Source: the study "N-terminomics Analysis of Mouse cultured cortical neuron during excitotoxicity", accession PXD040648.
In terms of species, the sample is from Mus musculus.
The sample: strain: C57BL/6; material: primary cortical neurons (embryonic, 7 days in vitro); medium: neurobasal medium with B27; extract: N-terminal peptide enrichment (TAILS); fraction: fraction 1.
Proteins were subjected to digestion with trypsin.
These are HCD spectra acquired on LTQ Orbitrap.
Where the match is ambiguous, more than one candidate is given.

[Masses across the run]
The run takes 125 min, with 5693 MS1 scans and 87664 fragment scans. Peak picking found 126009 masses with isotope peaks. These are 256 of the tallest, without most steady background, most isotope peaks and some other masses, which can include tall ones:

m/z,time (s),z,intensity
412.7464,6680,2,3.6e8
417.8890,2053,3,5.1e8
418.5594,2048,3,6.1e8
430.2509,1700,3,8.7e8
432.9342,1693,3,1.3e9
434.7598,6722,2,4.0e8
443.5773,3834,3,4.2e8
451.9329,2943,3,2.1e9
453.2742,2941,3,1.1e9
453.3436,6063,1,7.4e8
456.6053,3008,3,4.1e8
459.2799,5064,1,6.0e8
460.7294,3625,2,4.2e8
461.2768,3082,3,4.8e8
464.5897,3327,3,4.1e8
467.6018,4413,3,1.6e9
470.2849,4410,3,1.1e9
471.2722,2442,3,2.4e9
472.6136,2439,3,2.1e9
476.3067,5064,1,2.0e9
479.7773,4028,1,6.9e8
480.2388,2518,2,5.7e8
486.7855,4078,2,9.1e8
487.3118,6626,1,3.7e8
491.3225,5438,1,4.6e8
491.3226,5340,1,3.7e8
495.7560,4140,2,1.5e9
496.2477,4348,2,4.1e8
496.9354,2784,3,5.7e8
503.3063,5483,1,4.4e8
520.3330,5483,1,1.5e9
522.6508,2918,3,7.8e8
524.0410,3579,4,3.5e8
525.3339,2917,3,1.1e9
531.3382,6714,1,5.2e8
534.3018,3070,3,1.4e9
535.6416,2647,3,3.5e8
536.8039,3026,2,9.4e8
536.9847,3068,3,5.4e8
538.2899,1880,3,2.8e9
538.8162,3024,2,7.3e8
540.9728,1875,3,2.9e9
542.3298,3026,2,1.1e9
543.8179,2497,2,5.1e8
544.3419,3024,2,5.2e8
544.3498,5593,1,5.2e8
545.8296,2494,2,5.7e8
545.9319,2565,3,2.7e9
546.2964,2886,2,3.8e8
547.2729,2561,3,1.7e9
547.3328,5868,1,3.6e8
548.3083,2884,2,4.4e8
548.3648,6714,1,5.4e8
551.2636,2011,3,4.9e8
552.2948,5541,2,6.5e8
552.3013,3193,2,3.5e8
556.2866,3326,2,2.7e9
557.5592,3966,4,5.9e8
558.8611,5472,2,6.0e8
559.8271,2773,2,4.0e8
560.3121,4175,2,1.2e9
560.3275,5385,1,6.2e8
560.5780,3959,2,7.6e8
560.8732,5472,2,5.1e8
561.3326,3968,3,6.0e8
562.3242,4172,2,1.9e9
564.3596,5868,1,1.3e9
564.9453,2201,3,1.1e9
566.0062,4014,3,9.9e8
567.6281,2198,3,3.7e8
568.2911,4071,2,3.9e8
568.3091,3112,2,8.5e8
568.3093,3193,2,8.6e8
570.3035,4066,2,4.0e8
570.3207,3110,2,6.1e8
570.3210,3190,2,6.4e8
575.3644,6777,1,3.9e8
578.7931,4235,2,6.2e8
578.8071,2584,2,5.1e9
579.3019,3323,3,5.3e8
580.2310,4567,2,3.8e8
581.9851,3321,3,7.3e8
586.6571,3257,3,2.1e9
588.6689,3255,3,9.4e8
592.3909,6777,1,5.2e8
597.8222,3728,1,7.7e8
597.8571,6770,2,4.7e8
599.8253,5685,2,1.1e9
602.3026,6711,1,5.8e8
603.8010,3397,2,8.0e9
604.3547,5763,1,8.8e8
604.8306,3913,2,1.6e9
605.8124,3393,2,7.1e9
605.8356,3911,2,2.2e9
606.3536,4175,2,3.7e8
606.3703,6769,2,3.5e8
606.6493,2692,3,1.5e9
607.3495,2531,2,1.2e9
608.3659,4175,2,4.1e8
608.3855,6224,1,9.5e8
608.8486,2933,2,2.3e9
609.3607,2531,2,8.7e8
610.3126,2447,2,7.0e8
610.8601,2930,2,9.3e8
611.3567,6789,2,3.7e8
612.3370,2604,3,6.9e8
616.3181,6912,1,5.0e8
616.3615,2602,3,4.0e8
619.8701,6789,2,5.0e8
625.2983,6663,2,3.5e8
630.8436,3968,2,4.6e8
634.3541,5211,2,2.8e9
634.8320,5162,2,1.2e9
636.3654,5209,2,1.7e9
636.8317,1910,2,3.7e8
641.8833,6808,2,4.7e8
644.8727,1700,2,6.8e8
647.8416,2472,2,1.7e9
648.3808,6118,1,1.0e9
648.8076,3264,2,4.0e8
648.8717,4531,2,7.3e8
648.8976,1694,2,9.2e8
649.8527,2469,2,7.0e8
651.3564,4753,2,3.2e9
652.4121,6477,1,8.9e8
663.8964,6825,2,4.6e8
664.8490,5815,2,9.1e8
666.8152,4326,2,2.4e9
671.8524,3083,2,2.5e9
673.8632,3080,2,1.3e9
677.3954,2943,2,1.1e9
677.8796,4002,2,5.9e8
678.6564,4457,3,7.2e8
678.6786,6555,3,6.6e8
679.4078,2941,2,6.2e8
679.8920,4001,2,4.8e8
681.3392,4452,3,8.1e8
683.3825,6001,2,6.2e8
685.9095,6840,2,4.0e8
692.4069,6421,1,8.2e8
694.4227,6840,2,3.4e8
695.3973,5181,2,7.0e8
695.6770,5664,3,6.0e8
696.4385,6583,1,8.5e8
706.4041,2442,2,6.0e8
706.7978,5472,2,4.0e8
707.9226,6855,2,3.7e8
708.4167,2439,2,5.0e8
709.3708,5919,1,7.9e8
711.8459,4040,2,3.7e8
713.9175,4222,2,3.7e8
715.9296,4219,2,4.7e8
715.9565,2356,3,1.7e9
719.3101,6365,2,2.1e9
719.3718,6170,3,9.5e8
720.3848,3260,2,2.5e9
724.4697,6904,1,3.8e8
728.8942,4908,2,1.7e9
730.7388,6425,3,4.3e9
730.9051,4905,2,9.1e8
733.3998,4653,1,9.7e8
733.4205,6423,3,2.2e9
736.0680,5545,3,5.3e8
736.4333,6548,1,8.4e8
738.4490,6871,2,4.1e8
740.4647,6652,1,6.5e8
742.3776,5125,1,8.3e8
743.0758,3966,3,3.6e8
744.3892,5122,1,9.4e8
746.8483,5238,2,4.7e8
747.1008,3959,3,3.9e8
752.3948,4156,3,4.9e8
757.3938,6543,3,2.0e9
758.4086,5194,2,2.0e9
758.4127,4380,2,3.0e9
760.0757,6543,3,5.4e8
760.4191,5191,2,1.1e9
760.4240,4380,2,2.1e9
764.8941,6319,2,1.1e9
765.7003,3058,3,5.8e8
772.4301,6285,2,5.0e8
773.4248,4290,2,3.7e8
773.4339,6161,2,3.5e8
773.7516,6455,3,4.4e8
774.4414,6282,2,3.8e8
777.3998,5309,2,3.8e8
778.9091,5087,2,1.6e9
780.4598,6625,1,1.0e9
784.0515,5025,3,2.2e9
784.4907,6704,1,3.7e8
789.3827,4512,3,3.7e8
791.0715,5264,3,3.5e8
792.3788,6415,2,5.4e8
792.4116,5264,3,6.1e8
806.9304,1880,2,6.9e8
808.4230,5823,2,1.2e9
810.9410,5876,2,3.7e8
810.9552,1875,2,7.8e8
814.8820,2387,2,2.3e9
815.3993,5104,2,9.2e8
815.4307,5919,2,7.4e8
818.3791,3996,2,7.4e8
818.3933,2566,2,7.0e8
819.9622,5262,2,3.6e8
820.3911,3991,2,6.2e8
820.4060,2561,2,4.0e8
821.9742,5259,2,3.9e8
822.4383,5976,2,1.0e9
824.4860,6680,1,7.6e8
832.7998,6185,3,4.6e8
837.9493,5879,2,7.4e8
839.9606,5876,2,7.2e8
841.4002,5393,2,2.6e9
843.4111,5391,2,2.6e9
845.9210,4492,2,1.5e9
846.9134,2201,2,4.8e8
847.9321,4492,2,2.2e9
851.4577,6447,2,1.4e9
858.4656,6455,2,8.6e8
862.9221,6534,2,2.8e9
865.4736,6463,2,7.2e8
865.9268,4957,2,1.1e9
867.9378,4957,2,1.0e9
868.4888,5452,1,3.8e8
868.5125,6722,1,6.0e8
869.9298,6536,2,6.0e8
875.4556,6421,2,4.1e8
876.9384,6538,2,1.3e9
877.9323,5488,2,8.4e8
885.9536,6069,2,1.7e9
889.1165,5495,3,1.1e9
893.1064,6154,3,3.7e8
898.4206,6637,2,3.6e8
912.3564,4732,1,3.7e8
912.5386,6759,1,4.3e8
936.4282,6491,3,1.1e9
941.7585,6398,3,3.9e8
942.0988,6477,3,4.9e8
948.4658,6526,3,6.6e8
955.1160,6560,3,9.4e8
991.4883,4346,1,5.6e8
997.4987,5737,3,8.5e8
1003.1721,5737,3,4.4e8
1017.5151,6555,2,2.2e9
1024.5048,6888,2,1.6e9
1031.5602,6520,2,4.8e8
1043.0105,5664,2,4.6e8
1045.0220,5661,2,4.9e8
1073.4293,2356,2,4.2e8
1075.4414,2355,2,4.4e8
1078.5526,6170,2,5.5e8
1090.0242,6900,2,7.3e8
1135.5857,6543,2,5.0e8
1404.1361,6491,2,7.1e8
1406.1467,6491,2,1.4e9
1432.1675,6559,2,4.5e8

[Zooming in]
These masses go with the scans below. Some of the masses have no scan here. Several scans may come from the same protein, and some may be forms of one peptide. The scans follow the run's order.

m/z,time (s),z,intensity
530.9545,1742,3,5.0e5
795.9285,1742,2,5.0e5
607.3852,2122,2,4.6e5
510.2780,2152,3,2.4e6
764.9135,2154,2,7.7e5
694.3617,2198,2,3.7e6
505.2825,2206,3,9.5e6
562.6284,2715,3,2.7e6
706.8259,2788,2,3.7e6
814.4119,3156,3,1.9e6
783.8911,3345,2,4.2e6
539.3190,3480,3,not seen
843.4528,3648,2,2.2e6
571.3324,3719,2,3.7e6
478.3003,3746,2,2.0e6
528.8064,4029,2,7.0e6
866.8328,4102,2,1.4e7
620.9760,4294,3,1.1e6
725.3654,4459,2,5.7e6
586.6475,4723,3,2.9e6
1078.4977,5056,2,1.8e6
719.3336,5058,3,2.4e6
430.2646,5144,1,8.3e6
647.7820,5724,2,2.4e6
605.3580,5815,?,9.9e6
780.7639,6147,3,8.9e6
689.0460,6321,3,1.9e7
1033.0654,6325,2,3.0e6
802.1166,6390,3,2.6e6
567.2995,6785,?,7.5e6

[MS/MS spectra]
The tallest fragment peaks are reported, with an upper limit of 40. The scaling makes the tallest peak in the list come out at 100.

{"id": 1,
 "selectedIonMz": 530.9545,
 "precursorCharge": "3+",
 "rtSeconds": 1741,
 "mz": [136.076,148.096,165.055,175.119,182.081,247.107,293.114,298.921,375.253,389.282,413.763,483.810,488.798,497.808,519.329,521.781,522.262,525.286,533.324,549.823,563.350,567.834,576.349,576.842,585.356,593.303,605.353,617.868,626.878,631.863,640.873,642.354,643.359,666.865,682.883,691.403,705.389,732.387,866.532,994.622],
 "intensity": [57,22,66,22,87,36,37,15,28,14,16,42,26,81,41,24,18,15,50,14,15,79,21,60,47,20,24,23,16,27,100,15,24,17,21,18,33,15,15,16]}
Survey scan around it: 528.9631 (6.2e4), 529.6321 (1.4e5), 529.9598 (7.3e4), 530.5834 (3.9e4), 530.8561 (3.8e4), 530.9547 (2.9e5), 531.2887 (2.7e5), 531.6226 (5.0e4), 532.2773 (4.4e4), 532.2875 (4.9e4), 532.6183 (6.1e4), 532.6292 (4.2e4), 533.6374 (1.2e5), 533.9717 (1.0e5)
Labelled peaks: b13++ (640.87) | y1 (182.08) | b10++ (497.81) | b12-H2O++ (567.83) | b12++ (576.84) | imm(Y) (136.08) | b11++ (533.32) | y2-H2O (293.11) | b14++ (705.39) | b13-H2O++ (631.86) | b10-H2O++ (488.80) | b10 (994.62) | b9 (866.53) | prec-NH3+++ (525.29)
Peptide: APAVGK(+28.03)K(+28.03)ASQASQEY (doubtful)
Protein: Histone H2AX (H2ax, P27661), if the peptide is right

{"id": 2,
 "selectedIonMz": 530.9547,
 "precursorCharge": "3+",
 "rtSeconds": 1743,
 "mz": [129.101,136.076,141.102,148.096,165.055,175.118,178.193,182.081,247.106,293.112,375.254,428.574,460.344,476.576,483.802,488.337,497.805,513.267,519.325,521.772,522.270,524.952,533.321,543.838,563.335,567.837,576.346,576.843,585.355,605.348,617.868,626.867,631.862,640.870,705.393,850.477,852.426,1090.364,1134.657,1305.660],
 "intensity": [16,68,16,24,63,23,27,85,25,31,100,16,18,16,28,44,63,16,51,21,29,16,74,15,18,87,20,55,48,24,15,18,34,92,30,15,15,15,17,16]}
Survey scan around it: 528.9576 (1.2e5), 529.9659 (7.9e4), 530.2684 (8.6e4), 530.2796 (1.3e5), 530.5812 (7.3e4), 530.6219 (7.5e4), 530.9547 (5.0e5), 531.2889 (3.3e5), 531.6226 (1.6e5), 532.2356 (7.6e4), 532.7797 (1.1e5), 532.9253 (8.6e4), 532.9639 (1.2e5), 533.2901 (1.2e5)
Labelled peaks: b13++ (640.87) | b12-H2O++ (567.84) | y1 (182.08) | b11++ (533.32) | imm(Y) (136.08) | b10++ (497.81) | b12++ (576.84) | b13-H2O++ (631.86) | y2-H2O (293.11) | b14++ (705.39) | b12-H2O (1134.66) | prec-H2O+++ (524.95) | a2 (141.10)
Peptide: APAVGK(+28.03)K(+28.03)ASQASQEY (doubtful)
Protein: Histone H2AX (H2ax, P27661), if the peptide is right

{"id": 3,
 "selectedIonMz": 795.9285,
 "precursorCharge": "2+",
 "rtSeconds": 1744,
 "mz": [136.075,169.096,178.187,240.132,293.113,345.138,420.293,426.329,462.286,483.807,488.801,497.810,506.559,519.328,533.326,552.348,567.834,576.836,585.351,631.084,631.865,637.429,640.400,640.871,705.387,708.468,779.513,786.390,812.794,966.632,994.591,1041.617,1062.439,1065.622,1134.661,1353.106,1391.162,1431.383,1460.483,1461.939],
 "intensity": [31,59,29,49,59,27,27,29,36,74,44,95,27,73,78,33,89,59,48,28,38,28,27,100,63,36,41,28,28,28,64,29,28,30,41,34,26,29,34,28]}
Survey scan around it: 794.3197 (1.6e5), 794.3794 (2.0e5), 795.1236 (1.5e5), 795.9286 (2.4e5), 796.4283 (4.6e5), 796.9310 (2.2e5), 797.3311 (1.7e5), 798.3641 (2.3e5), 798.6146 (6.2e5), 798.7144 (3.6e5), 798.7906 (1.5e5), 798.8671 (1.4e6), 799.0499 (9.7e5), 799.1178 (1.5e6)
Labelled peaks: b13++ (640.87) | b10++ (497.81) | b12-H2O++ (567.83) | b11++ (533.33) | b10 (994.59) | b14++ (705.39) | y2-H2O (293.11) | b12++ (576.84) | b2 (169.10) | b3 (240.13) | b10-H2O++ (488.80) | b12-H2O (1134.66) | b8 (779.51) | b13-H2O++ (631.87) | b7 (708.47) | b6 (552.35) | imm(Y) (136.08) | b11 (1065.62) | internal SQE (345.14)
Peptide: APAVGK(+28.03)K(+28.03)ASQASQEY (fairly confident)
Protein: Histone H2AX (H2ax, P27661)

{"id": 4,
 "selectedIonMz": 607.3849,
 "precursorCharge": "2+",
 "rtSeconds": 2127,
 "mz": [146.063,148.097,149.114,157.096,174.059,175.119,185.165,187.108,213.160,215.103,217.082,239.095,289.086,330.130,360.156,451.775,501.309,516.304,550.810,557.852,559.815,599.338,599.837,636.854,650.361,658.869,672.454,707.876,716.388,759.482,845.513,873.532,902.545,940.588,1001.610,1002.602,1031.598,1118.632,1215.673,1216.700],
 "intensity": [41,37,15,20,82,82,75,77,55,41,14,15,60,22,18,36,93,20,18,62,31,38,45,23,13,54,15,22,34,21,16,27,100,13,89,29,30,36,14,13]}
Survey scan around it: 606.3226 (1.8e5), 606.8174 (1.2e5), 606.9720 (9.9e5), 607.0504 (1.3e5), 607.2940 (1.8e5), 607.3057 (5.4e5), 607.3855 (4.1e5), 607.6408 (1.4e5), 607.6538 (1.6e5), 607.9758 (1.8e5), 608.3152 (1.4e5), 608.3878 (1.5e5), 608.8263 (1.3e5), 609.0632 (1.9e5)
Labelled peaks: y9 (902.55) | y10++ (501.31) | y10 (1001.61) | y1 (175.12) | a2 (185.17) | y11++ (557.85) | b2 (213.16) | y9++ (451.78) | internal VG (157.10) | b10 (940.59)
Peptide: VLVGGTK(+28.03)TGVVR (leaning)
Protein: CAP-Gly domain-containing linker protein 2 (Clip2, Q9Z0H8), if the peptide is right

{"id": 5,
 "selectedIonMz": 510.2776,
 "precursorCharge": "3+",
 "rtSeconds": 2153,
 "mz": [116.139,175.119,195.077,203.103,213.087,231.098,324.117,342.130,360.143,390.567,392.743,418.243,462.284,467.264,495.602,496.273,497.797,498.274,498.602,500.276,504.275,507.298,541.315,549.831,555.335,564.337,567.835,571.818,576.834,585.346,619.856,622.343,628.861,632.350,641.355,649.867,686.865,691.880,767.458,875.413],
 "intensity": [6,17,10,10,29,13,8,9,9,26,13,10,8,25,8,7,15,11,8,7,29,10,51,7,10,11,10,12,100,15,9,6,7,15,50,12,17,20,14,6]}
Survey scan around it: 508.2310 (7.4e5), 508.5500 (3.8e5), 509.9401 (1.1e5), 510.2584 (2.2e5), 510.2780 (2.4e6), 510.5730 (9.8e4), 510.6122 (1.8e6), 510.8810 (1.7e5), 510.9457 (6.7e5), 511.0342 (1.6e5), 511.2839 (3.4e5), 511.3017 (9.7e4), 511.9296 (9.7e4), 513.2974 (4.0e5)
Labelled peaks: y11-NH3++ (576.83) | y10-NH3++ (541.32) | y12-NH3++ (641.36) | b2-H2O (213.09) | prec-H2O+++ (504.28) | y11+++ (390.57) | y13+++ (467.26) | y13-NH3++ (691.88) | y1 (175.12) | y11++ (585.35) | y9-NH3++ (497.80) | y7-NH3 (767.46) | b2 (231.10) | y7++ (392.74) | y12++ (649.87) | y4 (418.24) | a2 (203.10) | b3 (360.14) | b3-H2O (342.13) | y8-NH3++ (462.28) | y10++ (549.83)
Peptide: (+42.01)-STEASARPLRVGSR (fairly confident)
Protein: Dynactin subunit 1 (Dctn1, O08788)

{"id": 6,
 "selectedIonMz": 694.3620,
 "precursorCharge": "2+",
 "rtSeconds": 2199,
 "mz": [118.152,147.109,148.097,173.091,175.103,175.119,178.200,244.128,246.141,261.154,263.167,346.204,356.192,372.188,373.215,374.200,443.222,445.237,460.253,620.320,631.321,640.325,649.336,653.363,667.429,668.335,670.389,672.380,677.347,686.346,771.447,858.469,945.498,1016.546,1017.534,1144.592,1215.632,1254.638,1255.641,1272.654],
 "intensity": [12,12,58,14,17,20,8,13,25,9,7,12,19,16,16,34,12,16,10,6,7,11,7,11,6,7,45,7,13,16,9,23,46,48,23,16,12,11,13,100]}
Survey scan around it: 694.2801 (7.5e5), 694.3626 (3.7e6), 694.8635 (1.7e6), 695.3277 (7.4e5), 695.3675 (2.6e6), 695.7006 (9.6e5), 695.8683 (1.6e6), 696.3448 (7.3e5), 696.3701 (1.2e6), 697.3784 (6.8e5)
Labelled peaks: y13 (1272.65) | y10 (1016.55) | y9 (945.50) | y6 (670.39) | y8 (858.47) | y1 (175.12) | y3-NH3 (356.19) | y11 (1144.59) | y3 (373.22) | b4 (372.19) | b2 (173.09) | y13-NH3 (1255.64) | b3 (244.13) | y12 (1215.63) | b5 (443.22) | y6-NH3 (653.36) | y13-H2O (1254.64) | y4 (460.25) | y7 (771.45)
Peptide: (+28.03)-SGAQASSTPLSPTR (fairly confident)
Protein: Prelamin-A/C (Lmna, P48678)

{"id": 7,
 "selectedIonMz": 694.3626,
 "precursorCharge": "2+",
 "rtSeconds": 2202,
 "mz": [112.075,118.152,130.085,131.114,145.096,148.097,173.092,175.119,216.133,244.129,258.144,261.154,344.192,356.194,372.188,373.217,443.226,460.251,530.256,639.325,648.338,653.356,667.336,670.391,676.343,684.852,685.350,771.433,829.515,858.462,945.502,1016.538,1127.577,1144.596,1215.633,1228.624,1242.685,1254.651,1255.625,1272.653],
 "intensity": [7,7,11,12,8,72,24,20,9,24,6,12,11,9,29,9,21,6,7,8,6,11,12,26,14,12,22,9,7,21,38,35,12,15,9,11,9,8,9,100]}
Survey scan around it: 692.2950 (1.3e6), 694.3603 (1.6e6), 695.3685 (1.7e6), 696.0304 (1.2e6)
The same precursor as scan 6 and at about the same time. Shared peaks include that scan's y6, y7, y8, y9, y10, y11, y12 and y13.
Labelled peaks: y13 (1272.65) | y9 (945.50) | y10 (1016.54) | b4 (372.19) | y6 (670.39) | b3 (244.13) | b2 (173.09) | b5 (443.23) | y8 (858.46) | y1 (175.12) | y11 (1144.60) | y11-NH3 (1127.58) | a4 (344.19) | y6-NH3 (653.36) | y13-NH3 (1255.63) | a3 (216.13) | y3 (373.22) | y3-NH3 (356.19) | y12 (1215.63) | y7 (771.43) | y13-H2O (1254.65) | a2 (145.10) | b6 (530.26) | y4 (460.25)
Peptide: (+28.03)-SGAQASSTPLSPTR (fairly confident)
Protein: Prelamin-A/C (Lmna, P48678)

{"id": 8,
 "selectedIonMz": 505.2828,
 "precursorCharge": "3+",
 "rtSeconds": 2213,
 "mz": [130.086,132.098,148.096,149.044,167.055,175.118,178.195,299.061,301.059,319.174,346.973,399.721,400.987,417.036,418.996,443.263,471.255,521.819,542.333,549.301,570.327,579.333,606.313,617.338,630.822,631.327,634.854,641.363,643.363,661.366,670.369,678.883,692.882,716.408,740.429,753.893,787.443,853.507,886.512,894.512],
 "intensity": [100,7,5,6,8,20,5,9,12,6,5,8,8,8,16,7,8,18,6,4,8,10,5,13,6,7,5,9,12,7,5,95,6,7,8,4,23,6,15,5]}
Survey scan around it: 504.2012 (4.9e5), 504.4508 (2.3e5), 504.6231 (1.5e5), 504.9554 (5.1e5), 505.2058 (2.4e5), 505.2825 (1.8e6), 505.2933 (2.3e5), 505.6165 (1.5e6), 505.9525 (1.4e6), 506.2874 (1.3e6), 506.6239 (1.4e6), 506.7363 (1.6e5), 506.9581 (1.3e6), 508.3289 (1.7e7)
Labelled peaks: a1 (130.09) | y12++ (678.88) | y7 (787.44) | y1 (175.12) | y9++ (521.82) | y8 (886.51) | y5 (617.34) | y11++ (643.36) | y10++ (579.33) | internal AQDK(+28.03) (471.26) | y10-H2O++ (570.33) | b7++ (399.72) | y6 (716.41) | b12-H2O++ (661.37) | b12++ (670.37) | y11-NH3++ (634.85)
Peptide: (+28.03)-EAQDK(+28.03)VAVLSQNR (fairly confident)
Protein: Acetyl-CoA acetyltransferase, cytosolic (Acat2, Q8CAY6)

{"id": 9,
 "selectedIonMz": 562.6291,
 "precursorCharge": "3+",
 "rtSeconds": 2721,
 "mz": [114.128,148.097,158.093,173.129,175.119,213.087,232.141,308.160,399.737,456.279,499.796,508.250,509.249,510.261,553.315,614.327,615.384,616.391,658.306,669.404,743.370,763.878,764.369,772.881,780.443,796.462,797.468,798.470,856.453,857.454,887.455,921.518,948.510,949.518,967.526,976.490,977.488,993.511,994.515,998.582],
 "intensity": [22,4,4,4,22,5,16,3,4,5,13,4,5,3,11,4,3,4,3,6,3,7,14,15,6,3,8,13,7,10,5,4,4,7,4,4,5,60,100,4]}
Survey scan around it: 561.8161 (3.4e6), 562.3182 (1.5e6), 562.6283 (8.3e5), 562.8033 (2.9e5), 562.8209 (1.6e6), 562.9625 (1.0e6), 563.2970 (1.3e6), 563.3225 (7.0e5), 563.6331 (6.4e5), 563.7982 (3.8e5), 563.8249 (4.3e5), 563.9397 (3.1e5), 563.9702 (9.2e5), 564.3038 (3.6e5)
Labelled peaks: nothing assigned
Peptide: unassigned

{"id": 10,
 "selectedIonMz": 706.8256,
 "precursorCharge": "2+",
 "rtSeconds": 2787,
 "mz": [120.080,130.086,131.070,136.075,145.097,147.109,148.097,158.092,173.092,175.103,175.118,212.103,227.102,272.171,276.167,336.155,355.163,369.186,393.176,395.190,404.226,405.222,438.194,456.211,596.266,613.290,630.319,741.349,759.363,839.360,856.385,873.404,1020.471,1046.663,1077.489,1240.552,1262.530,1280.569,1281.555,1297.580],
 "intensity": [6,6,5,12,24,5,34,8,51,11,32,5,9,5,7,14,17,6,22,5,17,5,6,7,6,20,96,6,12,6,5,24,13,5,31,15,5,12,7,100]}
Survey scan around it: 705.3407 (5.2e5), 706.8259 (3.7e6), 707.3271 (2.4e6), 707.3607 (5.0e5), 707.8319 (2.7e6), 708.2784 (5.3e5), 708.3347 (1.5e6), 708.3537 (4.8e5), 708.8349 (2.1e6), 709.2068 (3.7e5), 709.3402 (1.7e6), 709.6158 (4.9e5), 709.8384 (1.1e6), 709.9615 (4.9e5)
Labelled peaks: y11 (1297.58) | y5 (630.32) | b2 (173.09) | y1 (175.12) | y9 (1077.49) | y7 (873.40) | a2 (145.10) | b4 (393.18) | y5-NH3 (613.29) | internal PEQ (355.16) | y3 (404.23) | y10 (1240.55) | b3 (336.16) | y8 (1020.47) | imm(Y) (136.08) | y6 (759.36) | internal EP (227.10) | y1-NH3 (158.09) | y2 (276.17) | internal PEQT (456.21) | y6-H2O (741.35) | imm(F) (120.08) | y7-NH3 (856.39)
Peptide: (+28.03)-SGYGFNEPEQTR (fairly confident)
Protein: DBIRD complex subunit ZNF326 (Znf326, O88291)

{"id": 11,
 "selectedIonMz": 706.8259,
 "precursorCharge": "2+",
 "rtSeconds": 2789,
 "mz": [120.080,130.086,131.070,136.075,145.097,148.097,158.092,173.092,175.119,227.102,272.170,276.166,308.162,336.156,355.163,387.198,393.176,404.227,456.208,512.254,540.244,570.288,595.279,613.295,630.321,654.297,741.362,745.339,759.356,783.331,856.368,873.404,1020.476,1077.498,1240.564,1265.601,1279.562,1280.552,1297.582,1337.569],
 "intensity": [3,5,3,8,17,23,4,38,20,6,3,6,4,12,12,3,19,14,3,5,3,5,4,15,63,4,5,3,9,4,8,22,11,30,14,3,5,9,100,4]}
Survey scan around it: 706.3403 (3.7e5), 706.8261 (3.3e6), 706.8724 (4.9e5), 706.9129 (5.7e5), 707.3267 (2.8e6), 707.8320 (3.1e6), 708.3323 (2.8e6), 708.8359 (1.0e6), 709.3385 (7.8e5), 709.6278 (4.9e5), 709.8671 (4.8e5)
Same precursor as scan 10 and at about the same time. Shared peaks include scan 10's y3, y5, y6, y7, y8, y9, y10 and y11.
Labelled peaks: y11 (1297.58) | y5 (630.32) | b2 (173.09) | y9 (1077.50) | y7 (873.40) | y1 (175.12) | b4 (393.18) | a2 (145.10) | y5-NH3 (613.30) | y3 (404.23) | y10 (1240.56) | internal PEQ (355.16) | b3 (336.16) | y8 (1020.48) | y11-NH3 (1280.55) | y6 (759.36) | imm(Y) (136.08) | y2 (276.17) | internal EP (227.10) | y6-H2O (741.36) | a5 (512.25) | y11-H2O (1279.56) | b7 (783.33) | y1-NH3 (158.09) | a3 (308.16) | b6 (654.30) | imm(F) (120.08) | y3-NH3 (387.20) | internal PEQT (456.21) | b5 (540.24)
Peptide: (+28.03)-SGYGFNEPEQTR (fairly confident)
Protein: DBIRD complex subunit ZNF326 (Znf326, O88291)

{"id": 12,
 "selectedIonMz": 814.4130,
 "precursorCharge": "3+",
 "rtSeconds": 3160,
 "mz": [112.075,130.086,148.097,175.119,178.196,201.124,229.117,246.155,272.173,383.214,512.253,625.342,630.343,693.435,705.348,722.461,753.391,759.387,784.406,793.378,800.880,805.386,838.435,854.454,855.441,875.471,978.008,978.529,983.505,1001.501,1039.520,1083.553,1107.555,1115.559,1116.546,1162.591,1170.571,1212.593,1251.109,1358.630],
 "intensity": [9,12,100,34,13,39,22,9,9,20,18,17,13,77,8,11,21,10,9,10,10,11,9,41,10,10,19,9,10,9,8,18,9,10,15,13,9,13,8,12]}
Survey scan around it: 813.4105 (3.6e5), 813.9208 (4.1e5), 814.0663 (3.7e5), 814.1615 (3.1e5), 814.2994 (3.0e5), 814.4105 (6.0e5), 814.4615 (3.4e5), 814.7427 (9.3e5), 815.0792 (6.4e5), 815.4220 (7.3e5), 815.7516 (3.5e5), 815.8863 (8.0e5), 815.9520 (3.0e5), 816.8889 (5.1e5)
Labelled peaks: y7 (854.45) | a2 (201.12) | y1 (175.12) | b2 (229.12) | y6 (753.39) | y3 (383.21) | y17++ (978.01) | y9 (1083.55) | y4 (512.25) | y5 (625.34) | b10 (1116.55) | y10 (1212.59) | b9-H2O (983.51) | y2 (246.16) | b9 (1001.50)
Peptide: VEEESITK(+28.03)GDLETQTQLEHAR (leaning)
Protein: CAP-Gly domain-containing linker protein 2 (Clip2, Q9Z0H8), if the peptide is right

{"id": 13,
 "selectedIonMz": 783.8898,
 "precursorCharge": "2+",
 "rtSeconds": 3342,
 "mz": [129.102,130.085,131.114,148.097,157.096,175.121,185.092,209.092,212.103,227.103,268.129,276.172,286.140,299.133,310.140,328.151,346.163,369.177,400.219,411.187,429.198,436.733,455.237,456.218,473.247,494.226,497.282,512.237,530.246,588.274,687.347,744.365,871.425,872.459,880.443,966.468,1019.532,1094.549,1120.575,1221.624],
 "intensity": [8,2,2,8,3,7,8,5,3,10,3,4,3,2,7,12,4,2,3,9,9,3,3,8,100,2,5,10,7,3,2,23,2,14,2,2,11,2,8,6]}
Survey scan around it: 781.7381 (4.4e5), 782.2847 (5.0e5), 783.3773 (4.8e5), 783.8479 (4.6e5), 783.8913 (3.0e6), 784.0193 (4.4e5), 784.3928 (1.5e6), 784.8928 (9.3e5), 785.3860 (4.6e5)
Labelled peaks: y4 (473.25) | y7 (744.37) | y8 (872.46) | b3-H2O (328.15) | y9 (1019.53) | b2-H2O (227.10) | b4-H2O (429.20) | internal GV-CO (129.10) | y4-NH3 (456.22) | y10 (1120.58) | b5-H2O (530.25) | y1 (175.12) | y11 (1221.62) | internal FK (276.17) | b3 (346.16) | internal PN (212.10) | internal GV (157.10) | y8++ (436.73) | internal KGVD (400.22) | y5 (588.27) | y4-H2O (455.24) | internal PNS (299.13) | y6 (687.35) | b8 (880.44) | internal GVDP (369.18)
Peptide: (+42.01)-TTTTTFKGVDPNSR (confident)
Protein: Jupiter microtubule associated homolog 1 (Jpt1, P97825)

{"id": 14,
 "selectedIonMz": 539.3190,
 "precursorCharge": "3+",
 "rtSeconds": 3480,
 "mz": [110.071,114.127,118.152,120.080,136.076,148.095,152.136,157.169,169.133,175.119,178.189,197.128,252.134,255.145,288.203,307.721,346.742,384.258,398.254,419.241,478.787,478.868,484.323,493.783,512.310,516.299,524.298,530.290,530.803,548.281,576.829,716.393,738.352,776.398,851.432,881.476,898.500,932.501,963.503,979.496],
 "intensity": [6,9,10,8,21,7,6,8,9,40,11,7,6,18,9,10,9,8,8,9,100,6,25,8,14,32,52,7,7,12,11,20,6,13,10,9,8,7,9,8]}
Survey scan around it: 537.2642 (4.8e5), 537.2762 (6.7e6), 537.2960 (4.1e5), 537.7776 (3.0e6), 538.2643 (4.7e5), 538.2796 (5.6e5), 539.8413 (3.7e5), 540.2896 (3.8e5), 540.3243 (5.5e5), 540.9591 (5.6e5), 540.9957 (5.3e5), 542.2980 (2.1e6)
Labelled peaks: y1 (175.12) | y8++ (516.30) | y12++ (716.39) | y2-NH3 (255.15) | y6 (776.40) | y4 (548.28) | y3 (419.24) | b3-H2O++ (169.13) | imm(F) (120.08) | a1 (157.17)
Peptide: (+28.03)-K(+28.03)GLTEVK(+28.03)IDEFPR (fairly confident)
Protein: Acetyl-CoA acetyltransferase, cytosolic (Acat2, Q8CAY6)

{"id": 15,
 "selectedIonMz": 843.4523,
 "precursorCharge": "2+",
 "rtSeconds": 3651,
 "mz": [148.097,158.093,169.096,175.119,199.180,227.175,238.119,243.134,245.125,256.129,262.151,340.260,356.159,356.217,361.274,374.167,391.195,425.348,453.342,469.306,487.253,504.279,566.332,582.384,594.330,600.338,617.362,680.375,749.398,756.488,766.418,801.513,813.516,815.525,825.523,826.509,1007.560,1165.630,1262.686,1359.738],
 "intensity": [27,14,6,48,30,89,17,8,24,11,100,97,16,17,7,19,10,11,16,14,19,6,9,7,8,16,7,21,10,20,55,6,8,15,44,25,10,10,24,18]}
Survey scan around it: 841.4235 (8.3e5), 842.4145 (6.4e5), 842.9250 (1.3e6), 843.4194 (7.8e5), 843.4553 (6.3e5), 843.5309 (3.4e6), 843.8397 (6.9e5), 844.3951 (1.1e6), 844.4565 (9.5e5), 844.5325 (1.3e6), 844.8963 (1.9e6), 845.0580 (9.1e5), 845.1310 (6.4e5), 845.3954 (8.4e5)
Labelled peaks: y8 (766.42) | y1 (175.12) | y14 (1262.69) | y15++ (680.38) | y15 (1359.74) | b3-H2O (238.12) | y1-NH3 (158.09) | b3 (256.13) | y13 (1165.63) | y8-NH3 (749.40) | y11 (1007.56) | y11++ (504.28) | b2 (169.10)
Peptide: APSAPPGTGALPPAAPTGR (fairly confident)
Protein: Probable E3 ubiquitin-protein ligase IRF2BPL (Irf2bpl, Q8K3X4)

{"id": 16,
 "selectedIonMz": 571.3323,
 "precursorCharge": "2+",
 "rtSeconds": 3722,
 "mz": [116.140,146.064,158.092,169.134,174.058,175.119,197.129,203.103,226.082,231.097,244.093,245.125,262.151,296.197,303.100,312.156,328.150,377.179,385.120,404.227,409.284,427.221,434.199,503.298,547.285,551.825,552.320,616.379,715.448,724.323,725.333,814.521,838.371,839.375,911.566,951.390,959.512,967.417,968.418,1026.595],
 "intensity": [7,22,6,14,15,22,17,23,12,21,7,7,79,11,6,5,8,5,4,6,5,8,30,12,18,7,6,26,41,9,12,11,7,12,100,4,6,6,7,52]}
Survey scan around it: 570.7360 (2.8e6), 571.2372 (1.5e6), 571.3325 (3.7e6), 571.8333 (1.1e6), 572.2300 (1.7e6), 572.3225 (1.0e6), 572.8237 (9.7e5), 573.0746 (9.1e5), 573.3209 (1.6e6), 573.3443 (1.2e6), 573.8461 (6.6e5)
Labelled peaks: y9 (911.57) | y10 (1026.60) | y7 (715.45) | y6 (616.38) | a2 (203.10) | y1 (175.12) | b2 (231.10) | internal PV (197.13) | internal PV-CO (169.13) | y5 (503.30) | internal PVV (296.20) | y8 (814.52) | b4 (427.22) | b3 (328.15) | y4 (404.23) | y1-NH3 (158.09) | internal PVVI (409.28) | internal DPV (312.16)
Peptide: (+28.03)-SDPVVIVSAAR (fairly confident)
Protein: Acetyl-CoA acetyltransferase, cytosolic (Acat2, Q8CAY6)

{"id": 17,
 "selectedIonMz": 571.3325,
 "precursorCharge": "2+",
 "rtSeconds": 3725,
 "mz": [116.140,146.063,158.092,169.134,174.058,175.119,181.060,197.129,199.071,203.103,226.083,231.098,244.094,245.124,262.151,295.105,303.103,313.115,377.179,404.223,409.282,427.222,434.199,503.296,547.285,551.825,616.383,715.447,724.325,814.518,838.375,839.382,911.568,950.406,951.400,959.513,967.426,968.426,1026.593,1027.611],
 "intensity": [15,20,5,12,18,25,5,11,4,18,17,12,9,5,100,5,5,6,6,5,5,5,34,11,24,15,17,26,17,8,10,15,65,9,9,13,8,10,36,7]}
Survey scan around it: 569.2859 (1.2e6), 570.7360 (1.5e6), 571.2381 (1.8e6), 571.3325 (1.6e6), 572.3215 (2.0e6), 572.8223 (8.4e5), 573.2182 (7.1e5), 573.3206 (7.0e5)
The same precursor as scan 16 and at about the same time. Recurring here: scan 16's y1, y4, y5, y6, y7, y8, y9 and y10.
Labelled peaks: y9 (911.57) | y10 (1026.59) | y7 (715.45) | y1 (175.12) | a2 (203.10) | y6 (616.38) | b2 (231.10) | y5 (503.30) | y8 (814.52) | b4 (427.22) | y1-NH3 (158.09) | internal PVVI (409.28) | y4 (404.22)
Peptide: (+28.03)-SDPVVIVSAAR (fairly confident)
Protein: Acetyl-CoA acetyltransferase, cytosolic (Acat2, Q8CAY6)

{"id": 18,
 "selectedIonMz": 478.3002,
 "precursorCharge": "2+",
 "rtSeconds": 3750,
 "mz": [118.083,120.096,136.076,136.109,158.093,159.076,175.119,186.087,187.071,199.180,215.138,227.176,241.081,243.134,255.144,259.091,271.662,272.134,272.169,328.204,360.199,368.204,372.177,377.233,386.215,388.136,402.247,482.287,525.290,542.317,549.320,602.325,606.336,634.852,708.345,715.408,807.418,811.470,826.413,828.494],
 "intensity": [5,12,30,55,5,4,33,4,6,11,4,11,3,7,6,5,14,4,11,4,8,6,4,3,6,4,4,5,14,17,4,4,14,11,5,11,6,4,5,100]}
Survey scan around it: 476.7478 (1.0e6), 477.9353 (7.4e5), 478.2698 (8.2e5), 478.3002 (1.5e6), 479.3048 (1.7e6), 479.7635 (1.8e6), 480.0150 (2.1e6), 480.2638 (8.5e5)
Labelled peaks: y7 (828.49) | y1 (175.12) | y6 (715.41) | y3 (360.20) | y1-NH3 (158.09) | y2-NH3 (272.13) | y7-NH3 (811.47) | y5 (602.33)
Peptide: (+28.03)-VLLLEANR (fairly confident)
Protein: CAP-Gly domain-containing linker protein 2 (Clip2, Q9Z0H8)

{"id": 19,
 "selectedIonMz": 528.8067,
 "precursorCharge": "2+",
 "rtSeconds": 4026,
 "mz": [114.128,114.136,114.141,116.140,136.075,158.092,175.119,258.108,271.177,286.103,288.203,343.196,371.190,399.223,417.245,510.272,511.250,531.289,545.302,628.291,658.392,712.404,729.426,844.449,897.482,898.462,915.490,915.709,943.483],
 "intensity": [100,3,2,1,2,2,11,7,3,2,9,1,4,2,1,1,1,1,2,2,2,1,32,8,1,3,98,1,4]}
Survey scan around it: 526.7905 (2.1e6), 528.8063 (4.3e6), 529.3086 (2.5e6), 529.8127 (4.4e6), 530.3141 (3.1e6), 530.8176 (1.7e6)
Labelled peaks: a1 (114.13) | y8 (915.49) | y6 (729.43) | y1 (175.12) | y2 (288.20) | y7 (844.45) | internal QE (258.11) | internal LQE (371.19) | y8-NH3 (898.46) | y2-NH3 (271.18) | y1-NH3 (158.09) | b4 (399.22) | y4 (545.30) | y5 (658.39) | y3 (417.25) | y8-H2O (897.48) | y6-NH3 (712.40)
Peptide: (+28.03)-LADALQELR (fairly confident)
Protein: Prelamin-A/C (Lmna, P48678)

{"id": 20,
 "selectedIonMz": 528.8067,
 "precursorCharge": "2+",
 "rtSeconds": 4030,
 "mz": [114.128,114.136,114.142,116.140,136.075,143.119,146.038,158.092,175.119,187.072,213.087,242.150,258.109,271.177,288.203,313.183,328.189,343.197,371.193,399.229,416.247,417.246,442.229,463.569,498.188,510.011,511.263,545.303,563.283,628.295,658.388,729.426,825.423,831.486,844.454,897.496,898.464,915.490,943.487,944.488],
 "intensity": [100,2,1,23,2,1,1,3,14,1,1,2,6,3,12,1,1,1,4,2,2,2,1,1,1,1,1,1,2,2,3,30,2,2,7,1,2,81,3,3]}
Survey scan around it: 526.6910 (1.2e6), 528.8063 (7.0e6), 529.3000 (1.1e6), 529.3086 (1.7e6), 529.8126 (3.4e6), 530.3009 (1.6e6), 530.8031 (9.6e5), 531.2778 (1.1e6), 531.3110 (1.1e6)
Same precursor as scan 19 and at about the same time. Shared peaks include scan 19's y1, y2, y3, y4, y5, y6, y7 and y8.
Labelled peaks: a1 (114.13) | y8 (915.49) | y6 (729.43) | y1 (175.12) | y2 (288.20) | y7 (844.45) | internal QE (258.11) | internal LQE (371.19) | y2-NH3 (271.18) | y5 (658.39) | y1-NH3 (158.09) | y3 (417.25) | b4 (399.23) | y8-NH3 (898.46) | internal LQ (242.15) | internal ALQE (442.23) | y4 (545.30) | b3 (328.19) | internal AD (187.07)
Peptide: (+28.03)-LADALQELR (fairly confident)
Protein: Prelamin-A/C (Lmna, P48678)

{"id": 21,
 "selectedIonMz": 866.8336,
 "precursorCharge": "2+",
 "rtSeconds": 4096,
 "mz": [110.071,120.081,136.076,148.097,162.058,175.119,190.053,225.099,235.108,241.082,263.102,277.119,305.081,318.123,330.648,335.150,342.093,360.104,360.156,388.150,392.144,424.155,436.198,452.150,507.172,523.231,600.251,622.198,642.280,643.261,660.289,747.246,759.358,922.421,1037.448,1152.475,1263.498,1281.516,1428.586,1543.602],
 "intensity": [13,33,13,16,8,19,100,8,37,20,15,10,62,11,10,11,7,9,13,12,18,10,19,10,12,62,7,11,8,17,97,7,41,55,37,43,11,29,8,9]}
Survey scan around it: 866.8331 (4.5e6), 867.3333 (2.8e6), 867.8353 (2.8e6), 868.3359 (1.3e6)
Labelled peaks: b1 (190.05) | y5 (660.29) | y4 (523.23) | b2 (305.08) | y7 (922.42) | y9 (1152.48) | y6 (759.36) | y8 (1037.45) | internal DF-CO (235.11) | imm(F) (120.08) | y10 (1281.52) | b2-CH4SO (241.08) | y1 (175.12) | y3 (436.20) | internal DFE (392.14) | y5-NH3 (643.26) | internal DF (263.10) | imm(H) (110.07) | imm(Y) (136.08) | internal DFED (507.17) | b3-CH4SO (388.15) | y2 (335.15) | y2-NH3 (318.12) | y10-H2O (1263.50) | internal FE (277.12) | a3 (424.16) | b3 (452.15) | internal EDD (360.10) | y12 (1543.60) | y5-H2O (642.28) | internal HS (225.10) | y11 (1428.59) | a1 (162.06) | internal EDD-H2O (342.09) | b6-CH4SO (747.25)
Peptide: (+42.01)-M(+15.99)DFEDDYVHSTC(+57.02)R (confident)
Protein: DBIRD complex subunit ZNF326 (Znf326, O88291)

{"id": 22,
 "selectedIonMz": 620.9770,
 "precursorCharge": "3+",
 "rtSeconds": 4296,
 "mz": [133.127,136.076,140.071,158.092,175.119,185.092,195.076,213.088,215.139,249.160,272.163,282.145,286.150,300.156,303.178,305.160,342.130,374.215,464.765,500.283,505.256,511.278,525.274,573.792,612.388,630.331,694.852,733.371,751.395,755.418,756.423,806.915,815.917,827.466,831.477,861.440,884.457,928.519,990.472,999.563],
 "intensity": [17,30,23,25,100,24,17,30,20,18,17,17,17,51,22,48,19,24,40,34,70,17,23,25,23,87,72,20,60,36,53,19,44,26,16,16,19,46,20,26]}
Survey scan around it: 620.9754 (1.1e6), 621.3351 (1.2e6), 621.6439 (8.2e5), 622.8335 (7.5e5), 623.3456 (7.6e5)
Labelled peaks: y1 (175.12) | y11++ (630.33) | y12++ (694.85) | y5 (505.26) | y13++ (751.40) | y14++ (815.92) | b2-H2O (213.09) | y10++ (573.79) | y1-NH3 (158.09) | y4 (374.22) | y3 (303.18) | y9 (990.47) | y7 (733.37) | y14-H2O++ (806.92) | b3-H2O (342.13) | y3-NH3 (286.15)
Peptide: ETELELREQLDMAGAR (confident)
Protein: Dynactin subunit 1 (Dctn1, O08788)

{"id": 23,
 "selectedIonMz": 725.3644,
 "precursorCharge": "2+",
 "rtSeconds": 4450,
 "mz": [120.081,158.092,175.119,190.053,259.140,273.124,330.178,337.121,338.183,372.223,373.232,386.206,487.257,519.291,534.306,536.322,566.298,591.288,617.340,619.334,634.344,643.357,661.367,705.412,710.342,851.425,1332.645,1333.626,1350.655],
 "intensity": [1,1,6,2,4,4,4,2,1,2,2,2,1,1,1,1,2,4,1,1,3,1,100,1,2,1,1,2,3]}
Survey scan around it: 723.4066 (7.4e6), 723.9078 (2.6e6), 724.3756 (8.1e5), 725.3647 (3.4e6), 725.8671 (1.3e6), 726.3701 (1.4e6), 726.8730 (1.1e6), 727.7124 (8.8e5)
Labelled peaks: y1 (175.12) | y11 (1350.66) | y4 (566.30) | y11-NH3 (1333.63) | y2 (338.18) | y7 (851.43) | y11-H2O (1332.65) | y1-NH3 (158.09)
Peptide: (+28.03)-AQELEGLDVEYR (tentative)
Protein: CAP-Gly domain-containing linker protein 2 (Clip2, Q9Z0H8), if the peptide is right

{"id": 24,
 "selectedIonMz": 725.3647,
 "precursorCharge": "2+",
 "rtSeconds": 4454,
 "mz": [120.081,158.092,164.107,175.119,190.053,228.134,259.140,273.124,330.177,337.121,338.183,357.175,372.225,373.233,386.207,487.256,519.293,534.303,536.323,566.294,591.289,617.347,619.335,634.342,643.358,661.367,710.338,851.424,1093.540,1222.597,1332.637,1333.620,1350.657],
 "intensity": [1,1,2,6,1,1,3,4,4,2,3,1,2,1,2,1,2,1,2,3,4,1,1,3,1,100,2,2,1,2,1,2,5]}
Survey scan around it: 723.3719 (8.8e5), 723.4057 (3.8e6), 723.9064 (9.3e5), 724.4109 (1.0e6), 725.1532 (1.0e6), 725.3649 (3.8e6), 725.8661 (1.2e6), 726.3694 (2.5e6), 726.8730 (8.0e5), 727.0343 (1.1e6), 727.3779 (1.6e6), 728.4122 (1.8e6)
Labelled peaks: y1 (175.12) | y11 (1350.66) | y4 (566.29) | y2 (338.18) | y11-NH3 (1333.62) | y7 (851.42) | y10 (1222.60) | y11-H2O (1332.64) | b3 (357.18) | y1-NH3 (158.09) | b2 (228.13)
Peptide: (+28.03)-AQELEGLDVEYR (fairly confident)
Protein: CAP-Gly domain-containing linker protein 2 (Clip2, Q9Z0H8)

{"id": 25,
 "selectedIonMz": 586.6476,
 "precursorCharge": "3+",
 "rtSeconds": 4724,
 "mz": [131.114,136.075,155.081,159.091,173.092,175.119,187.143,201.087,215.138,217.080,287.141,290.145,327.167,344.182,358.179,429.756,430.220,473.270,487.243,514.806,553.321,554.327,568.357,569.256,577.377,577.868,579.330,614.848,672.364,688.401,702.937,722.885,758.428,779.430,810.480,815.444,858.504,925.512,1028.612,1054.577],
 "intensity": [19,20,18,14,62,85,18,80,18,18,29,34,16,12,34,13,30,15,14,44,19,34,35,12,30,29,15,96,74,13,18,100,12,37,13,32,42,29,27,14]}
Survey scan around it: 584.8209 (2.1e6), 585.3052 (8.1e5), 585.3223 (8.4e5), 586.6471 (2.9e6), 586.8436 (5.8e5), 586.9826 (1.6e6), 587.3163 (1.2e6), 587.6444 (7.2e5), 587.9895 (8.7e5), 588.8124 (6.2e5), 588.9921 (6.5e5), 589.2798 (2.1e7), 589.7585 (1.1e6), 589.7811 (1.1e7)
Labelled peaks: y13++ (722.89) | y11++ (614.85) | y1 (175.12) | b2 (201.09) | y12++ (672.36) | a2 (173.09) | y9++ (514.81) | y7 (858.50) | y14++ (779.43) | y2 (290.15) | y9 (1028.61) | internal TD (217.08) | internal IT-CO (187.14) | internal IT (215.14) | y10++ (579.33) | y7++ (429.76) | y5 (688.40) | internal EIT (344.18)
Peptide: AEITDAEGLGLK(+28.03)LEDR (fairly confident)
Protein: Dynactin subunit 1 (Dctn1, O08788)

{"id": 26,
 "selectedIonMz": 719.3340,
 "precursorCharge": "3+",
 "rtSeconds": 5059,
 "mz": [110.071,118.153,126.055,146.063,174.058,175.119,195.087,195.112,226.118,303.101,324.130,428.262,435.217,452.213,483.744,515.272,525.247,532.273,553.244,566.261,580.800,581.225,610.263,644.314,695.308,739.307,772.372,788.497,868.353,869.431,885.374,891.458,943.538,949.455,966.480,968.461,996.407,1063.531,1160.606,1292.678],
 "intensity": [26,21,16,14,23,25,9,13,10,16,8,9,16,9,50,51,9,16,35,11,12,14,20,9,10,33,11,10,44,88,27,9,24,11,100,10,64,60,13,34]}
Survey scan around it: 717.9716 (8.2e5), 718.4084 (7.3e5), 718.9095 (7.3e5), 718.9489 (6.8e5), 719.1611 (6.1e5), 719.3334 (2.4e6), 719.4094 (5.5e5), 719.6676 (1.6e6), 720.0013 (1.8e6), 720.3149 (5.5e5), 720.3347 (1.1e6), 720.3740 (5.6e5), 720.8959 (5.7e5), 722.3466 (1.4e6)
Labelled peaks: y8 (966.48) | y7 (869.43) | b8 (996.41) | y9 (1063.53) | y4 (515.27) | y8++ (483.74) | b7 (868.35) | b4 (553.24) | b6 (739.31) | imm(H) (110.07) | y1 (175.12) | b1 (174.06) | b5 (610.26) | b2 (303.10) | y9++ (532.27) | y7++ (435.22) | a1 (146.06) | internal PP (195.11) | y10++ (580.80) | y8-NH3 (949.46) | y6 (772.37) | internal QP (226.12) | internal HG (195.09) | internal EQPP (452.21) | y5 (644.31) | a4 (525.25) | internal HGE (324.13)
Peptide: (+42.01)-MELHGEEQPPPPQEPWGR (confident)
Protein: E3 ubiquitin-protein ligase CHFR (Chfr, Q810L3)

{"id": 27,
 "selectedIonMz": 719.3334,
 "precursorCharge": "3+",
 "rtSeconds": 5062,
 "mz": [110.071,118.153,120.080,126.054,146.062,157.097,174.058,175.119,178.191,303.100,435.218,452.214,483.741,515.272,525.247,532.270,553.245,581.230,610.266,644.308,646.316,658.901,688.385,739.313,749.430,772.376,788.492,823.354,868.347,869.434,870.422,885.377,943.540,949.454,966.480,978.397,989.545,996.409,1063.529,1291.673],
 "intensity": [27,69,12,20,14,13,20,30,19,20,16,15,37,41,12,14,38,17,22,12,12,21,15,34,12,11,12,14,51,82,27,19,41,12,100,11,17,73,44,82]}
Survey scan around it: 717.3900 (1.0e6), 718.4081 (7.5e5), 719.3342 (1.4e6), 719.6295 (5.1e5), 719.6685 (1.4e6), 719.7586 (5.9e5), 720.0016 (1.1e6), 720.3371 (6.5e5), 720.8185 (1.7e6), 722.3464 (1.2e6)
Same precursor as scan 26 and at about the same time. Shared peaks include scan 26's y5, y6, y7, y7++, y8, y8++, y9 and y9++.
Labelled peaks: y8 (966.48) | y7 (869.43) | b8 (996.41) | b7 (868.35) | y9 (1063.53) | y4 (515.27) | b4 (553.25) | y8++ (483.74) | b6 (739.31) | y1 (175.12) | imm(H) (110.07) | b5 (610.27) | b2 (303.10) | b1 (174.06) | y7++ (435.22) | internal EQPP (452.21) | y9++ (532.27) | a1 (146.06) | a4 (525.25) | y5 (644.31) | internal PPPPQE (646.32) | y8-NH3 (949.45) | y6 (772.38) | b8-H2O (978.40)
Peptide: (+42.01)-MELHGEEQPPPPQEPWGR (confident)
Protein: E3 ubiquitin-protein ligase CHFR (Chfr, Q810L3)

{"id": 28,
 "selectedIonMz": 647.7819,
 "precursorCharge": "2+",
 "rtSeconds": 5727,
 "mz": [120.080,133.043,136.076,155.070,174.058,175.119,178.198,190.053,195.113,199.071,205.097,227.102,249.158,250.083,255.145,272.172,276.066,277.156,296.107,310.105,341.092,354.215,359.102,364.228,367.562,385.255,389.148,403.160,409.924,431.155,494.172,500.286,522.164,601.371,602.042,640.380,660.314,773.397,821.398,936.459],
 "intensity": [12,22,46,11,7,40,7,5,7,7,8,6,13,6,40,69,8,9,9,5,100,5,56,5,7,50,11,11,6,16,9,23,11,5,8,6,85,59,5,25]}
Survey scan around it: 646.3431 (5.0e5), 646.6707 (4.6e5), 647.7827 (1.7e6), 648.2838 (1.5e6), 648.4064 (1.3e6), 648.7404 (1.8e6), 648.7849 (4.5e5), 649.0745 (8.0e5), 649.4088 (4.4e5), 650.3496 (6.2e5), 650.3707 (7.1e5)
Labelled peaks: b3-H2O (341.09) | y5 (660.31) | y2 (272.17) | y6 (773.40) | b3 (359.10) | y3 (385.26) | imm(Y) (136.08) | y1 (175.12) | y2-NH3 (255.15) | y7 (936.46) | y4 (500.29) | imm(C(cam)) (133.04) | internal YL-CO (249.16) | b4 (522.16) | internal LC(+57.02)D (389.15) | a4 (494.17) | internal YL (277.16) | internal C(+57.02)D (276.07) | b2 (199.07)
Peptide: (-17.03)-QSC(+57.02)YLC(+57.02)DLPR (confident)
Protein: Probable E3 ubiquitin-protein ligase IRF2BPL (Irf2bpl, Q8K3X4) (or a close relative)

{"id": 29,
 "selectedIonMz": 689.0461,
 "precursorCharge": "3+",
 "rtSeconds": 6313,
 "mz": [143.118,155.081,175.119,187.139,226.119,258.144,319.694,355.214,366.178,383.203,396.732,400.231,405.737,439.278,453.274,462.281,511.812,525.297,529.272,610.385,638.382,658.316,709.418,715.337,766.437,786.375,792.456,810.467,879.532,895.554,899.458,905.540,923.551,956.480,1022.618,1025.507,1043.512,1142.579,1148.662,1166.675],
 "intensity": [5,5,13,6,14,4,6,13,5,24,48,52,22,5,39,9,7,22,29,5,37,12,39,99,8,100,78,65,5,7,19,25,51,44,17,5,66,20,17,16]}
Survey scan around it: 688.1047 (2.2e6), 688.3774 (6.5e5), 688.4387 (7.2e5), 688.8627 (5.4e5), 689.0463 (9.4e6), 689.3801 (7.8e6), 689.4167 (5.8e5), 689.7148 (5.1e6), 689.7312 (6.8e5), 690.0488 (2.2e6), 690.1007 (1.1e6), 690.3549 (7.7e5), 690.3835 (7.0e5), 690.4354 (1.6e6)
Labelled peaks: y7 (786.38) | y6 (715.34) | b9-H2O (792.46) | y10 (1043.51) | b9 (810.47) | y3 (400.23) | b10 (923.55) | y9 (956.48) | b8 (709.42) | b7 (638.38) | y4 (529.27) | b10-H2O (905.54) | y3-NH3 (383.20) | b6 (525.30) | y11 (1142.58) | y8 (899.46) | b11 (1022.62) | b13-H2O (1148.66) | b13 (1166.68) | internal PQ (226.12) | y1 (175.12) | y5 (658.32) | a10 (895.55) | b2 (187.14) | a7 (610.39) | y10-H2O (1025.51) | internal SGI (258.14)
Peptide: (+32.06)-GPPPSGIATLVSGIAGEEPQR (fairly confident)
Protein: Dynactin subunit 1 (Dctn1, O08788)

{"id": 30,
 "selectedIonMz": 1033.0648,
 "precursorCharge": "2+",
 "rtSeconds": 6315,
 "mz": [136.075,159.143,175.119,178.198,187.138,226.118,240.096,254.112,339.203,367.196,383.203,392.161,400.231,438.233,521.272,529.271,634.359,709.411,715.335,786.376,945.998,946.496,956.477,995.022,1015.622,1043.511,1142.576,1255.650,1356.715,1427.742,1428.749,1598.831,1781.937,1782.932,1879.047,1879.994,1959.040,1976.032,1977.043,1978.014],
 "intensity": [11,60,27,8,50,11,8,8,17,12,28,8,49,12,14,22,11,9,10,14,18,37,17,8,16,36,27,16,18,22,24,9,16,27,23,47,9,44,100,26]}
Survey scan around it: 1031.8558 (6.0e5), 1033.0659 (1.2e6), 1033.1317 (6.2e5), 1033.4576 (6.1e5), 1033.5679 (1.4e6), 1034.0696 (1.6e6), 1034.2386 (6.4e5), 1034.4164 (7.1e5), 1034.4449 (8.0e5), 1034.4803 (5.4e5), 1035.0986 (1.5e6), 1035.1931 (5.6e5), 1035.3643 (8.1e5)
Same neutral mass as scan 29, at another charge and at about the same time. Shared peaks include scan 29's y1, y3, y4, y6, y7, y9, y10 and y11.
Labelled peaks: y20 isotope (1977.04) | a2 (159.14) | b2 (187.14) | y3 (400.23) | y20 (1976.03) | y10 (1043.51) | y3-NH3 (383.20) | y11 (1142.58) | y1 (175.12) | y18 isotope (1782.93) | y14 isotope (1428.75) | y4 (529.27) | y14 (1427.74) | y13 (1356.72) | y9 (956.48) | y12 (1255.65) | y18 (1781.94) | y7 (786.38) | internal PQ (226.12) | y6 (715.34) | y20-NH3 (1959.04) | b8 (709.41)
Peptide: (+32.06)-GPPPSGIATLVSGIAGEEPQR (fairly confident)
Protein: Dynactin subunit 1 (Dctn1, O08788)

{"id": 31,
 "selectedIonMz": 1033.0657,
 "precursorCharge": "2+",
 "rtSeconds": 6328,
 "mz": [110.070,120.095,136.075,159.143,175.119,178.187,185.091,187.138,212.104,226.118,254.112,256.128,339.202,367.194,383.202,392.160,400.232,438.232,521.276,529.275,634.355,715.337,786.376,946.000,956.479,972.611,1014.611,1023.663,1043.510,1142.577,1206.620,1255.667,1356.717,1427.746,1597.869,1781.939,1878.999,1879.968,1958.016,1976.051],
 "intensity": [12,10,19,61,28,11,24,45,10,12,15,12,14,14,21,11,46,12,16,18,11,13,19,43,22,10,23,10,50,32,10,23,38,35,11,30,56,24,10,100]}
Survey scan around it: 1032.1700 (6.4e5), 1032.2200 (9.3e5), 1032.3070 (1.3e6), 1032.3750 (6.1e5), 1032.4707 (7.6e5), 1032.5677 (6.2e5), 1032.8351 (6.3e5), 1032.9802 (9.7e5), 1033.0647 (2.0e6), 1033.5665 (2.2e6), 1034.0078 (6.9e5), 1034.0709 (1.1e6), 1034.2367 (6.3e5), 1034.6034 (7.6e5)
Same neutral mass as scan 29, in a different charge state and at about the same time. The peaks in common include scan 29's y1, y3, y4, y6, y7, y9, y10 and y11.
Labelled peaks: y20 (1976.05) | a2 (159.14) | y19 (1879.00) | y10 (1043.51) | y3 (400.23) | b2 (187.14) | y13 (1356.72) | y14 (1427.75) | y11 (1142.58) | y18 (1781.94) | y1 (175.12) | internal PS (185.09) | y12 (1255.67) | y9 (956.48) | y3-NH3 (383.20) | y7 (786.38) | y4 (529.28) | y6 (715.34) | internal PQ (226.12) | y16 (1597.87) | y20-H2O (1958.02)
Peptide: (+32.06)-GPPPSGIATLVSGIAGEEPQR (fairly confident)
Protein: Dynactin subunit 1 (Dctn1, O08788)

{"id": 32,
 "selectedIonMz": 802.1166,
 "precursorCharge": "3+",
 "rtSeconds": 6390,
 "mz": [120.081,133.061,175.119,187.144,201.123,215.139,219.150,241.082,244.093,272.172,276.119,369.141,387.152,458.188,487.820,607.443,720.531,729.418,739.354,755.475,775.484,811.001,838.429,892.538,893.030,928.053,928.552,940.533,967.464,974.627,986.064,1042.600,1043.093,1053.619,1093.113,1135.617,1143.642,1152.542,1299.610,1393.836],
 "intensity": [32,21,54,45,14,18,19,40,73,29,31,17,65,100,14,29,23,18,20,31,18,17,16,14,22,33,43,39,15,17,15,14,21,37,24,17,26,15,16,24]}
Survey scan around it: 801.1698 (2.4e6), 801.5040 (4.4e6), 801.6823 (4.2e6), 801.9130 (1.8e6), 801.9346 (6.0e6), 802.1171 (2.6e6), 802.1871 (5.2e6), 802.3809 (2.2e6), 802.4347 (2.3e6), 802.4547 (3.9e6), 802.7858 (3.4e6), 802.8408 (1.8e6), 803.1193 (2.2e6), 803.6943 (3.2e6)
Labelled peaks: y1 (175.12) | imm(F) (120.08) | b5 (607.44) | b6 (720.53) | y5 (739.35) | b9-H2O (974.63) | y10 (1299.61) | y6 (838.43) | y9 (1152.54) | y7 (967.46) | b9-H2O++ (487.82)
Peptide: (+32.06)-MK(+32.06)IAVIGQSLFGQEVYC(+57.02)QLR (tentative)
Protein: Cytosolic 10-formyltetrahydrofolate dehydrogenase (Aldh1l1, Q8R0Y6), if the peptide is right

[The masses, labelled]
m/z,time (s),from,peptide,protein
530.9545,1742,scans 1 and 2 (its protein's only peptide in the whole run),APAVGK(+28.03)K(+28.03)ASQASQEY (only a guess),"H2ax, if the peptide is right (rests on one peptide)"
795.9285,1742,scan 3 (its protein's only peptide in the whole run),APAVGK(+28.03)K(+28.03)ASQASQEY,H2ax (rests on one peptide)
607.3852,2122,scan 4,VLVGGTK(+28.03)TGVVR (uncertain),"Clip2, if the peptide is right"
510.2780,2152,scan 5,(+42.01)-STEASARPLRVGSR,Dctn1
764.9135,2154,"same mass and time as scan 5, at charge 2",(+42.01)-STEASARPLRVGSR,Dctn1
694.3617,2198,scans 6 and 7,(+28.03)-SGAQASSTPLSPTR,Lmna
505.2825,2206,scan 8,(+28.03)-EAQDK(+28.03)VAVLSQNR,Acat2
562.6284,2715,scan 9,unknown,-
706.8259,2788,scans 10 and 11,(+28.03)-SGYGFNEPEQTR,Znf326
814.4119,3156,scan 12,VEEESITK(+28.03)GDLETQTQLEHAR (uncertain),"Clip2, if the peptide is right"
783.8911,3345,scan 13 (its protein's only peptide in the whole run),(+42.01)-TTTTTFKGVDPNSR,Jpt1 (rests on one peptide)
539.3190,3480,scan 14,(+28.03)-K(+28.03)GLTEVK(+28.03)IDEFPR,Acat2
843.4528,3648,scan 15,APSAPPGTGALPPAAPTGR,Irf2bpl
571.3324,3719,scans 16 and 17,(+28.03)-SDPVVIVSAAR,Acat2
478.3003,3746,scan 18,(+28.03)-VLLLEANR,Clip2
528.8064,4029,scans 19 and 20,(+28.03)-LADALQELR,Lmna
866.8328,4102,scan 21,(+42.01)-M(+15.99)DFEDDYVHSTC(+57.02)R,Znf326
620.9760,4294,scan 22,ETELELREQLDMAGAR,Dctn1
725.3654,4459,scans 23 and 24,(+28.03)-AQELEGLDVEYR,Clip2
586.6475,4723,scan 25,AEITDAEGLGLK(+28.03)LEDR,Dctn1
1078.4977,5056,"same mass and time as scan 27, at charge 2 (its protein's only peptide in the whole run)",(+42.01)-MELHGEEQPPPPQEPWGR,Chfr (rests on one peptide)
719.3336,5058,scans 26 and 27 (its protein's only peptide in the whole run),(+42.01)-MELHGEEQPPPPQEPWGR,Chfr (rests on one peptide)
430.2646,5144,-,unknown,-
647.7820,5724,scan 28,(-17.03)-QSC(+57.02)YLC(+57.02)DLPR,Irf2bpl (or a close relative)
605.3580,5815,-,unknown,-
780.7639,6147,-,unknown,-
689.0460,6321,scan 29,(+32.06)-GPPPSGIATLVSGIAGEEPQR,Dctn1
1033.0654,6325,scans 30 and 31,(+32.06)-GPPPSGIATLVSGIAGEEPQR,Dctn1
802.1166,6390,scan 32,(+32.06)-MK(+32.06)IAVIGQSLFGQEVYC(+57.02)QLR (only a guess),"Aldh1l1, if the peptide is right"
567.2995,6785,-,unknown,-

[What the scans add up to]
- Scans 5, 22, 25, 29, 30 and 31: 4 peptides of Dynactin subunit 1 (Dctn1, O08788). These scans cover residues 19-32, 480-495, 933-948 and 1050-1070 of its 1281 residues.
- Scans 6, 7, 19 and 20: 2 peptides of Prelamin-A/C (Lmna, P48678). These scans cover residues 12-25 and 241-249 of its 665 residues.
- Scans 8, 14, 16 and 17: 3 peptides of Acetyl-CoA acetyltransferase, cytosolic (Acat2, Q8CAY6). These scans cover residues 5-15, 176-188 and 211-223 of its 397 residues.
- Scans 10, 11 and 21: 2 peptides of DBIRD complex subunit ZNF326 (Znf326, O88291). These scans cover residues 1-13 and 91-102 of its 580 residues.
- Scans 15 and 28: 2 peptides of Probable E3 ubiquitin-protein ligase IRF2BPL (Irf2bpl, Q8K3X4). These scans cover residues 12-21 and 496-514 of its 775 residues. 1 of the peptides could also come from a close relative.
- Scans 18 and 24: 2 peptides of CAP-Gly domain-containing linker protein 2 (Clip2, Q9Z0H8). These scans cover residues 733-744 and 915-922 of its 1047 residues. Scans 4, 12 and 23 may belong here too.